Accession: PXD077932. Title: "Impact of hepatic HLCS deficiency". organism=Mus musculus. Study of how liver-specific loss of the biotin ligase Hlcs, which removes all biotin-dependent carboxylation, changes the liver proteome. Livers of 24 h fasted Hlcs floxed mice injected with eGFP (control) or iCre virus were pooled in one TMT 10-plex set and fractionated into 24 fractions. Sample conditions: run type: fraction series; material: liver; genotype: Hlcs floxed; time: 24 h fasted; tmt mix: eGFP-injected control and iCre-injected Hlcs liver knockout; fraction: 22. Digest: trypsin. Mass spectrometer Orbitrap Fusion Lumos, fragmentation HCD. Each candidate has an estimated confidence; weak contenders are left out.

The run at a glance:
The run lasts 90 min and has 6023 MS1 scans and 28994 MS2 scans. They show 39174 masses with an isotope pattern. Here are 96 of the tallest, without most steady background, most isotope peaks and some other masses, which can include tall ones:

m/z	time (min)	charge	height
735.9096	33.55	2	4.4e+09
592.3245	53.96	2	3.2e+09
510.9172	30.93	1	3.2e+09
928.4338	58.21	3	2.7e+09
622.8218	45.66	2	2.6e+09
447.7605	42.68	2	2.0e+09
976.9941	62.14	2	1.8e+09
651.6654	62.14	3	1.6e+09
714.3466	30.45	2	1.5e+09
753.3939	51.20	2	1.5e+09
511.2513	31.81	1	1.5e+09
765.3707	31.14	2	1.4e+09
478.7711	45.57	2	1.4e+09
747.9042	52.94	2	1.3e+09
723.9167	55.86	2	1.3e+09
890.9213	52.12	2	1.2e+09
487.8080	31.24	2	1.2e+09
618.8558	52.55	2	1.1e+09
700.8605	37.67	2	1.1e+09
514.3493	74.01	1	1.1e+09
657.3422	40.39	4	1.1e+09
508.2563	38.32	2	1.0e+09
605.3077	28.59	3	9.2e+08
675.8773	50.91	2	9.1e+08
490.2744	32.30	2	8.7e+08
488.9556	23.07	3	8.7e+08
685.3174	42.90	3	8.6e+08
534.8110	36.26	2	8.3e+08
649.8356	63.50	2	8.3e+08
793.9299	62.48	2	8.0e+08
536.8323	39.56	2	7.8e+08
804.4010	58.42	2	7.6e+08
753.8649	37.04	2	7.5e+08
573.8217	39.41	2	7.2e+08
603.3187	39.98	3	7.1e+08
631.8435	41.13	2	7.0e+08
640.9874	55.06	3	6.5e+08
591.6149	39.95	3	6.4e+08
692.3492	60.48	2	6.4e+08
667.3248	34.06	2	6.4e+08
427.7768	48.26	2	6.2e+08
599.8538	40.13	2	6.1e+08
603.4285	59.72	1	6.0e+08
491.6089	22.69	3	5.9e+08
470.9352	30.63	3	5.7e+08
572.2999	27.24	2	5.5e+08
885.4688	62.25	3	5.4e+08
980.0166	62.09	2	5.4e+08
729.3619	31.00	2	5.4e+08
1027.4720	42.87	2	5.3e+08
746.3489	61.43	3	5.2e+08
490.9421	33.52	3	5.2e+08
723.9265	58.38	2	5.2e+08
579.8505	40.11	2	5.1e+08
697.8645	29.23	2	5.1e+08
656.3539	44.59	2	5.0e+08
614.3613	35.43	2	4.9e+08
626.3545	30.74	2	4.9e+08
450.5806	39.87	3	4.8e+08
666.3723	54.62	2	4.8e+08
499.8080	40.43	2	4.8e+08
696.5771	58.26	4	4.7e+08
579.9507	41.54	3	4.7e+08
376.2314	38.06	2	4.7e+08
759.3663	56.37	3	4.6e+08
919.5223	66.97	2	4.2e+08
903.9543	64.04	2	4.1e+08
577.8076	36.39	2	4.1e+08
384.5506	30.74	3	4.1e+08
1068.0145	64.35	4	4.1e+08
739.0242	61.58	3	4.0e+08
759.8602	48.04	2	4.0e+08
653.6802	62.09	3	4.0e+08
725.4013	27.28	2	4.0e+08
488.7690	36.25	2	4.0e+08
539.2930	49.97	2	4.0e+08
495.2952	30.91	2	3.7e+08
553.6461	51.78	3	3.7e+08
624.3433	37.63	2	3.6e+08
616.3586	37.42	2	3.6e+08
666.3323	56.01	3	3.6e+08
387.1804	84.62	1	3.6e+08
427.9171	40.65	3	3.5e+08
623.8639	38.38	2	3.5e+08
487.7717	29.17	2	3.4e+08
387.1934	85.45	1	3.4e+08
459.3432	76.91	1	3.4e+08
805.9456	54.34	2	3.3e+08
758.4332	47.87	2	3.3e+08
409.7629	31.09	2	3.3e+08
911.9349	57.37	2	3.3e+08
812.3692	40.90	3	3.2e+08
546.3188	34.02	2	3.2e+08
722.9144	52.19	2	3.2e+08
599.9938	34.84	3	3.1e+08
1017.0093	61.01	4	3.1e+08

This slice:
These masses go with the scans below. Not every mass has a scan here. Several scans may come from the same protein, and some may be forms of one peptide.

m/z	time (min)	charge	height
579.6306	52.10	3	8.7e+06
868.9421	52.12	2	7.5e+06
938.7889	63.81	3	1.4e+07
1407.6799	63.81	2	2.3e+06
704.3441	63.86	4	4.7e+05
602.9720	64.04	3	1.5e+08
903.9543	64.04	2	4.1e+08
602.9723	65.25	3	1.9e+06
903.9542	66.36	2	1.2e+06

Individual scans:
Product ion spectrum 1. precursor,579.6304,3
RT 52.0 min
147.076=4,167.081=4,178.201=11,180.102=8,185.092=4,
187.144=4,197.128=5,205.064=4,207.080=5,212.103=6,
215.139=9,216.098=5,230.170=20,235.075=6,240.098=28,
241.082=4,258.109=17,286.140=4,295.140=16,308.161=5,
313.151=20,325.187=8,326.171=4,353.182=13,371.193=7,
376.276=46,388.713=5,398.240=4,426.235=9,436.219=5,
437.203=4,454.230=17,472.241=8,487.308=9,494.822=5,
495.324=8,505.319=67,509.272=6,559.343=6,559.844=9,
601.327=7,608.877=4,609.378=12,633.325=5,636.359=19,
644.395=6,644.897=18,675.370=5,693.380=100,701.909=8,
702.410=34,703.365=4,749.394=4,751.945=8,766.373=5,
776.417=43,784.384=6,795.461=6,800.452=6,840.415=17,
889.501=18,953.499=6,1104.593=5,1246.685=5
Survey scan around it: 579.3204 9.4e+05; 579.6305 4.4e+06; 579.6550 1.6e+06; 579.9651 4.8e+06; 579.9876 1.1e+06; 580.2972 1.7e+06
Ion assignments:
- y1, 376.276
- y2, 505.319
- y3, 636.359
- y4, 693.380
- y5, 840.415
- y6, 953.499
- y9^2+, 633.325
- b2, 258.109
- b3, 371.193
- b4, 472.241
- b7, 784.384
- y2-H2O, 487.308
- y4-H2O, 675.370
- y5-CH4SO, 776.417
- y6-CH4SO, 889.501
- y8-CH4SO, 1104.593
- y9-CH4SO^2+, 601.327
- b2-H2O, 240.098
- b2-NH3, 241.082
- b3-H2O, 353.182
- b4-H2O, 454.230
- b7-H2O, 766.373
- internal PS-H2O, 167.081
- internal PS, 185.092
- internal LT-CO, 187.144
- internal LT-H2O, 197.128
- internal M[+15.9949]G, 205.064
- internal LT, 215.139
- internal SQ, 216.098
- internal TPS, 286.140
- internal PSQ-H2O, 295.140
- internal PSQ, 313.151
- internal PSQL, 426.235
- tag ion, 230.170
Candidate: EQLTPSQLM[+15.9949]GMEK[+229.1629]
P(correct): 99%
Alternative assignments: none close
From: Transcription factor A, mitochondrial (Tfam, P40630)

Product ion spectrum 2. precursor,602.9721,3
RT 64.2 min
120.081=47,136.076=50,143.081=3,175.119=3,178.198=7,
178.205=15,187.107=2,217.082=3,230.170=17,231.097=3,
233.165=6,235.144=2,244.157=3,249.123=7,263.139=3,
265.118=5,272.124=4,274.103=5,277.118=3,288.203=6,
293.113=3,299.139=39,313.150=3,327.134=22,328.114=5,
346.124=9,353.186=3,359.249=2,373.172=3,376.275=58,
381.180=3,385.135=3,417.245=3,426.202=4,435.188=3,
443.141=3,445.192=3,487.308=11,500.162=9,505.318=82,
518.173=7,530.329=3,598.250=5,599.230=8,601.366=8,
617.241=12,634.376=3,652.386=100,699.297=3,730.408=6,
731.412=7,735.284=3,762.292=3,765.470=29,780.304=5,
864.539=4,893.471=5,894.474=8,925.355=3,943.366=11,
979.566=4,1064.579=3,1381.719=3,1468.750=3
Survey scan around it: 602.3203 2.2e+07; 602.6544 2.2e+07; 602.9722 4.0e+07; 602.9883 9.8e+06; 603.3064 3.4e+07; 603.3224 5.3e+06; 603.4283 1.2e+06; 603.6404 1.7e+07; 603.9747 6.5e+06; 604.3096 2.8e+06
Ion assignments:
- y1, 376.275
- y2, 505.318
- y3, 652.386
- y4, 765.470
- y5, 864.539
- y6, 979.566
- b2, 327.134
- b3, 426.202
- b5, 598.250
- b6, 699.297
- b8, 943.366
- y1-NH3, 359.249
- y2-H2O, 487.308
- y2-H2O^2+, 244.157
- y3-H2O, 634.376
- b8-H2O, 925.355
- a2, 299.139
- internal DT, 217.082
- internal TE, 231.097
- internal YV-CO, 235.144
- internal FE-CO, 249.123
- internal YV, 263.139
- internal VGD, 272.124
- internal GDT, 274.103
- internal FE, 277.118
- internal DTE-H2O, 328.114
- internal DTE, 346.124
- internal VGDT, 373.172
- internal YVGD, 435.188
- internal TEDV, 445.192
- immonium F, 120.081
- immonium Y, 136.076
- tag ion, 230.170
Candidate: YYVGDTEDVLFEK[+229.1629]
P(correct): 99%
Alternative assignments: none close
From: 3-hydroxyanthranilate 3,4-dioxygenase (Haao, Q78JT3)

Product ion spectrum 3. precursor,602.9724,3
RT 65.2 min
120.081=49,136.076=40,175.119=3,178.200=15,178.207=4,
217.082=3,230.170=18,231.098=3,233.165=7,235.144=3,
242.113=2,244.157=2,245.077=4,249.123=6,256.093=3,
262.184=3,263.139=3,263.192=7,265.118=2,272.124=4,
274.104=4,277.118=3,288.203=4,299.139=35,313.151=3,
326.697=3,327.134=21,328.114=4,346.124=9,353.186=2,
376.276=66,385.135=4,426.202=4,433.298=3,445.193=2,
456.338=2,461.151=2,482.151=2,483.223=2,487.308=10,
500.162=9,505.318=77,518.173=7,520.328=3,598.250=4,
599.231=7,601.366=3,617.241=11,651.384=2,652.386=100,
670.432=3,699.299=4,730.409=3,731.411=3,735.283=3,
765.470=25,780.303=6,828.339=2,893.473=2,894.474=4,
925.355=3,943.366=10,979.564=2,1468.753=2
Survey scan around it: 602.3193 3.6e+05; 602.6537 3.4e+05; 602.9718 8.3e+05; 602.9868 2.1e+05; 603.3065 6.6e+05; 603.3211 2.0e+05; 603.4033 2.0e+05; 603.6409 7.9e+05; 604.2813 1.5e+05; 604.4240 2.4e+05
The same precursor as scan 2. Recurring here: that scan's b5, b6, b8, y1, y2, y3, y4 and y6.
Ion assignments:
- y1, 376.276
- y2, 505.318
- y3, 652.386
- y3^2+, 326.697
- y4, 765.470
- y6, 979.564
- b2, 327.134
- b3, 426.202
- b4, 483.223
- b5, 598.250
- b6, 699.299
- b7, 828.339
- b8, 943.366
- y2-H2O, 487.308
- y2-H2O^2+, 244.157
- b8-H2O, 925.355
- a2, 299.139
- internal DT, 217.082
- internal TE, 231.098
- internal YV-CO, 235.144
- internal ED, 245.077
- internal FE-CO, 249.123
- internal GDT-H2O, 256.093
- internal YV, 263.139
- internal VGD, 272.124
- internal GDT, 274.104
- internal FE, 277.118
- internal DTE-H2O, 328.114
- internal DTE, 346.124
- internal TEDV, 445.193
- internal DTED, 461.151
- immonium F, 120.081
- immonium Y, 136.076
- tag ion, 230.170
Candidate: YYVGDTEDVLFEK[+229.1629]
P(correct): 99%
Alternative assignments: none close
From: 3-hydroxyanthranilate 3,4-dioxygenase (Haao, Q78JT3)

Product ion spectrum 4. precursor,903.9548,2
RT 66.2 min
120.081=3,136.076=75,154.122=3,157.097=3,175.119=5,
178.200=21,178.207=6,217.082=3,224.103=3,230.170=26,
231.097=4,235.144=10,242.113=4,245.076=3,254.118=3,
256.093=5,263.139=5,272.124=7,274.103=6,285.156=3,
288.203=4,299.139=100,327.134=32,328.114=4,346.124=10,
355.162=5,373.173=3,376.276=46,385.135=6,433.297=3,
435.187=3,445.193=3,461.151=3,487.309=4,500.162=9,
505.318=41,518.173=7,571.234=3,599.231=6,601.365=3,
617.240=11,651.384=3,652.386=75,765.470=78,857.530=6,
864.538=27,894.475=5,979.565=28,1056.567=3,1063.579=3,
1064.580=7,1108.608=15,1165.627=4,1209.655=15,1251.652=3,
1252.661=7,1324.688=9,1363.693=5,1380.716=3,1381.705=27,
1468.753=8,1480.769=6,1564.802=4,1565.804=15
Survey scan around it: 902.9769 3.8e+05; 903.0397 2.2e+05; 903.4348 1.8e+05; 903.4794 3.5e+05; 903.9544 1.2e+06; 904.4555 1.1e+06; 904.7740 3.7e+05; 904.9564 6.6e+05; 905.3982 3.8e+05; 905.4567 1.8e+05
The same neutral mass as scan 3, in a different charge state. Recurring here: scan 3's b2, y1, y2, y3, y4 and y6.
Ion assignments:
- y1, 376.276
- y2, 505.318
- y3, 652.386
- y4, 765.470
- y5, 864.538
- y6, 979.565
- y7, 1108.608
- y8, 1209.655
- y9, 1324.688
- y10, 1381.705
- y11, 1480.769
- b2, 327.134
- y2-H2O, 487.309
- y10-H2O, 1363.693
- a2, 299.139
- internal VG, 157.097
- internal DT, 217.082
- internal TE, 231.097
- internal YV-CO, 235.144
- internal ED, 245.076
- internal GDT-H2O, 256.093
- internal YV, 263.139
- internal VGD, 272.124
- internal GDT, 274.103
- internal DTE-H2O, 328.114
- internal DTE, 346.124
- internal VGDT, 373.173
- internal YVGD, 435.187
- internal TEDV, 445.193
- internal DTED, 461.151
- immonium F, 120.081
- immonium Y, 136.076
- tag ion, 230.170
Candidate: YYVGDTEDVLFEK[+229.1629]
P(correct): 99%
Alternative assignments: none close
From: 3-hydroxyanthranilate 3,4-dioxygenase (Haao, Q78JT3)

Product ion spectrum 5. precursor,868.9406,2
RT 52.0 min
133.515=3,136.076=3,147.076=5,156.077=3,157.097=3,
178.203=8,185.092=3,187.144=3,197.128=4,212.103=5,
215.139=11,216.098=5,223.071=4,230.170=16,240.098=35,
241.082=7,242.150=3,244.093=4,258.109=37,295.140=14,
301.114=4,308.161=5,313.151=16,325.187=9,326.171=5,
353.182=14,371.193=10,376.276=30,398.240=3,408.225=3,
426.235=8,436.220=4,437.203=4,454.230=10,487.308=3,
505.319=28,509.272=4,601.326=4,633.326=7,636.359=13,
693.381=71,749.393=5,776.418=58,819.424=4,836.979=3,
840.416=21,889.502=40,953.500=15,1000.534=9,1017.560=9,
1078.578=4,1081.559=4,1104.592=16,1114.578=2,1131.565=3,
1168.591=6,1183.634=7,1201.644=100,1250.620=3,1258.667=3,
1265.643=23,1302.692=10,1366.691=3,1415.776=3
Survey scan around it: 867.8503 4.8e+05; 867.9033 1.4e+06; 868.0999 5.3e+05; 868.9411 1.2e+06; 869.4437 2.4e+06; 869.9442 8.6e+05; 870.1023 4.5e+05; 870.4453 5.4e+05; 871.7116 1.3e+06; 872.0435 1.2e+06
The same neutral mass as scan 1, in a different charge state and at about the same time. Recurring here: that scan's b3, y1, y2, y3, y4, y5, y6 and y9^2+.
Ion assignments:
- y1, 376.276
- y2, 505.319
- y3, 636.359
- y4, 693.381
- y5, 840.416
- y6, 953.500
- y7, 1081.559
- y8, 1168.591
- y9, 1265.643
- y9^2+, 633.326
- y10, 1366.691
- b2, 258.109
- b3, 371.193
- y2-H2O, 487.308
- y5-CH4SO, 776.418
- y6-CH4SO, 889.502
- y7-CH4SO, 1017.560
- y8-CH4SO, 1104.592
- y9-CH4SO, 1201.644
- y9-CH4SO^2+, 601.326
- y10-CH4SO, 1302.692
- y11-CH4SO, 1415.776
- b2-H2O, 240.098
- b2-NH3, 241.082
- b3-H2O, 353.182
- b4-H2O, 454.230
- internal PS-CO, 157.097
- internal PS, 185.092
- internal LT-CO, 187.144
- internal LT-H2O, 197.128
- internal LT, 215.139
- internal SQ, 216.098
- internal QL, 242.150
- internal PSQ-H2O, 295.140
- internal PSQ, 313.151
- internal PSQL, 426.235
- tag ion, 230.170
Candidate: EQLTPSQLM[+15.9949]GMEK[+229.1629]
P(correct): 99%
Alternative assignments: none close
From: Transcription factor A, mitochondrial (Tfam, P40630)

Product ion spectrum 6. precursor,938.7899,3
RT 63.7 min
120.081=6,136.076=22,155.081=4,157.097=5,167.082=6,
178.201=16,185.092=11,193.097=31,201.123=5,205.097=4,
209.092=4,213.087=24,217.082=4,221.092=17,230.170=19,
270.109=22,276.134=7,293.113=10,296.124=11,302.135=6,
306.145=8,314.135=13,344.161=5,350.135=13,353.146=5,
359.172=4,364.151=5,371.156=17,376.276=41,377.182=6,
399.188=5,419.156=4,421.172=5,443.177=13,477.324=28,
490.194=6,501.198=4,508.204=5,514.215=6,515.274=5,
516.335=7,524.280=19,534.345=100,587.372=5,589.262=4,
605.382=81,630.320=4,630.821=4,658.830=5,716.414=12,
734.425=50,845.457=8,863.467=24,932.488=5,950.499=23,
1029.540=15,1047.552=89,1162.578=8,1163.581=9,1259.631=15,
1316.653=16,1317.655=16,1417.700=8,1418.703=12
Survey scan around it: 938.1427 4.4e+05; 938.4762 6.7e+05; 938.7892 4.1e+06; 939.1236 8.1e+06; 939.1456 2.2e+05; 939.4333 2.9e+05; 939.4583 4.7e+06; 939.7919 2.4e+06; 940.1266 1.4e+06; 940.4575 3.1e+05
Ion assignments:
- y1, 376.276
- y2, 477.324
- y3, 534.345
- y4, 605.382
- y5, 734.425
- y6, 863.467
- y7, 950.499
- y8, 1047.552
- y8^2+, 524.280
- y9, 1162.578
- y10, 1259.631
- y10^2+, 630.320
- y11, 1316.653
- y11^2+, 658.830
- y12, 1417.700
- b2, 221.092
- b3, 350.135
- b4, 421.172
- b5, 508.204
- y3-H2O, 516.335
- y4-H2O, 587.372
- y5-H2O, 716.414
- y6-H2O, 845.457
- y7-H2O, 932.488
- y8-H2O, 1029.540
- y8-H2O^2+, 515.274
- b5-H2O, 490.194
- b6-H2O, 589.262
- a2, 193.097
- internal GP, 155.081
- internal PS-CO, 157.097
- internal PS-H2O, 167.082
- internal PS, 185.092
- internal SL, 201.123
- internal FG, 205.097
- internal PD, 213.087
- internal SE, 217.082
- internal GPD, 270.109
- internal FGA, 276.134
- internal YE, 293.113
- internal PSE-H2O, 296.124
- internal SVD, 302.135
- internal TFG, 306.145
- internal PSE, 314.135
- internal YEA, 364.151
- internal TGPD, 371.156
- internal TFGA, 377.182
- internal PSEE, 443.177
- internal PSEEA, 514.215
- immonium F, 120.081
- immonium Y, 136.076
- tag ion, 230.170
- y10^2+ 13C, 630.821
- y9 13C, 1163.581
- y11 13C, 1317.655
- y12 13C, 1418.703
Candidate: GYEASVDSLTFGAVTGPDPSEEAGTK[+229.1629]
P(correct): 99%
Alternative assignments: none close
From: Protein-glutamine gamma-glutamyltransferase 2 (Tgm2, P21981)

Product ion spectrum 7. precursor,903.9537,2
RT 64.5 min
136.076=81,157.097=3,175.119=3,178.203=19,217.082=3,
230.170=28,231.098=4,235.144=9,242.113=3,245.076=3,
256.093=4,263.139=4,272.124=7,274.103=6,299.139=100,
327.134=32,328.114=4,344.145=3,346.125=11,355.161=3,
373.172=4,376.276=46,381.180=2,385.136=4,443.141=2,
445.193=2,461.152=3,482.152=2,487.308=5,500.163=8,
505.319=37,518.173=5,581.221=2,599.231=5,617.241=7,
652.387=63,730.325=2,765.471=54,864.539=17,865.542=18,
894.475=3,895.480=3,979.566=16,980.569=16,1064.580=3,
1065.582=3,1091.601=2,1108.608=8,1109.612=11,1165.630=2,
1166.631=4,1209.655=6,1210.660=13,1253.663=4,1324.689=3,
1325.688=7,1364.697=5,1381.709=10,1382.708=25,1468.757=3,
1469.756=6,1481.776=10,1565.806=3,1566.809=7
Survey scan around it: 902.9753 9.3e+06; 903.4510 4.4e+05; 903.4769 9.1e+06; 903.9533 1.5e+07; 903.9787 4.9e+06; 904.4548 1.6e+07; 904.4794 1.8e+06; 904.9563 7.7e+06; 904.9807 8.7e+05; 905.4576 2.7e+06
Same neutral mass as scan 2, at another charge and at about the same time. Shared peaks include that scan's b2, y1, y2, y3, y4, y5 and y6.
Ion assignments:
- y1, 376.276
- y2, 505.319
- y3, 652.387
- y4, 765.471
- y5, 864.539
- y6, 979.566
- y7, 1108.608
- y8, 1209.655
- y9, 1324.689
- y10, 1381.709
- b2, 327.134
- y2-H2O, 487.308
- a2, 299.139
- internal VG, 157.097
- internal DT, 217.082
- internal TE, 231.098
- internal YV-CO, 235.144
- internal ED, 245.076
- internal GDT-H2O, 256.093
- internal YV, 263.139
- internal VGD, 272.124
- internal GDT, 274.103
- internal DTE-H2O, 328.114
- internal EDV, 344.145
- internal DTE, 346.125
- internal VGDT, 373.172
- internal TEDV, 445.193
- internal DTED, 461.152
- immonium Y, 136.076
- tag ion, 230.170
- y5 13C, 865.542
- y6 13C, 980.569
- y7 13C, 1109.612
Candidate: YYVGDTEDVLFEK[+229.1629]
P(correct): 99%
Alternative assignments: none close
From: 3-hydroxyanthranilate 3,4-dioxygenase (Haao, Q78JT3)

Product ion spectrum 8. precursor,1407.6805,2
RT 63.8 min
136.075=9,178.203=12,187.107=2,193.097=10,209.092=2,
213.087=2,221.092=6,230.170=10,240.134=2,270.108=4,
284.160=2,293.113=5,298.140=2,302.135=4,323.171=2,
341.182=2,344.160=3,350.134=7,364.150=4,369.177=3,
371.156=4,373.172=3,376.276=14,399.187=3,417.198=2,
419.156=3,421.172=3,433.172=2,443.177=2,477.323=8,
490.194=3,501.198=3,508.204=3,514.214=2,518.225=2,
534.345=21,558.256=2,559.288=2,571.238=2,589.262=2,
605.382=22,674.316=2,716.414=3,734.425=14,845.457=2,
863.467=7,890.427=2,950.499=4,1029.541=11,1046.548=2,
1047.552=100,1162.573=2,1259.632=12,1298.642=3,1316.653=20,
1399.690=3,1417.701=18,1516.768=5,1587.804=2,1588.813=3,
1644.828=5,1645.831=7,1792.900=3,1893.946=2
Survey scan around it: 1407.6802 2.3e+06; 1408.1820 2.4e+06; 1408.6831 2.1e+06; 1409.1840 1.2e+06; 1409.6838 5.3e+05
The same neutral mass as scan 6, in a different charge state and at about the same time. Recurring here: that scan's y5, y6, y7, y8, y9, y10, y11 and y12.
Ion assignments:
- y1, 376.276
- y2, 477.323
- y3, 534.345
- y4, 605.382
- y5, 734.425
- y6, 863.467
- y7, 950.499
- y8, 1047.552
- y9, 1162.573
- y10, 1259.632
- y11, 1316.653
- y12, 1417.701
- y13, 1516.768
- y14, 1587.804
- y15, 1644.828
- b2, 221.092
- b3, 350.134
- b4, 421.172
- b5, 508.204
- y5-H2O, 716.414
- y6-H2O, 845.457
- y8-H2O, 1029.541
- y11-H2O, 1298.642
- y12-H2O, 1399.690
- b5-H2O, 490.194
- b6-H2O, 589.262
- a2, 193.097
- internal SV, 187.107
- internal PD, 213.087
- internal GPD, 270.108
- internal YE, 293.113
- internal SVD, 302.135
- internal YEA, 364.150
- internal TGPD, 371.156
- internal ASVD, 373.172
- internal DSLT, 417.198
- internal PSEE, 443.177
- internal PSEEA, 514.214
- internal PSEEAG, 571.238
- immonium Y, 136.075
- tag ion, 230.170
- y14 13C, 1588.813
- y15 13C, 1645.831
Candidate: GYEASVDSLTFGAVTGPDPSEEAGTK[+229.1629]
P(correct): 99%
Alternative assignments: none close
From: Protein-glutamine gamma-glutamyltransferase 2 (Tgm2, P21981)

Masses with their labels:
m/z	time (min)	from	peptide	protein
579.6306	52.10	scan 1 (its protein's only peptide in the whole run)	EQLTPSQLM[+15.9949]GMEK[+229.1629]	Tfam (rests on one peptide)
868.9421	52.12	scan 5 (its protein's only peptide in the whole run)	EQLTPSQLM[+15.9949]GMEK[+229.1629]	Tfam (rests on one peptide)
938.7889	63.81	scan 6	GYEASVDSLTFGAVTGPDPSEEAGTK[+229.1629]	Tgm2
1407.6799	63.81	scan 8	GYEASVDSLTFGAVTGPDPSEEAGTK[+229.1629]	Tgm2
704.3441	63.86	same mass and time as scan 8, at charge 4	GYEASVDSLTFGAVTGPDPSEEAGTK[+229.1629]	Tgm2
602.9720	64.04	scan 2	YYVGDTEDVLFEK[+229.1629]	Haao
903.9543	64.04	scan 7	YYVGDTEDVLFEK[+229.1629]	Haao
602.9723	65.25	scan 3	YYVGDTEDVLFEK[+229.1629]	Haao
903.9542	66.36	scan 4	YYVGDTEDVLFEK[+229.1629]	Haao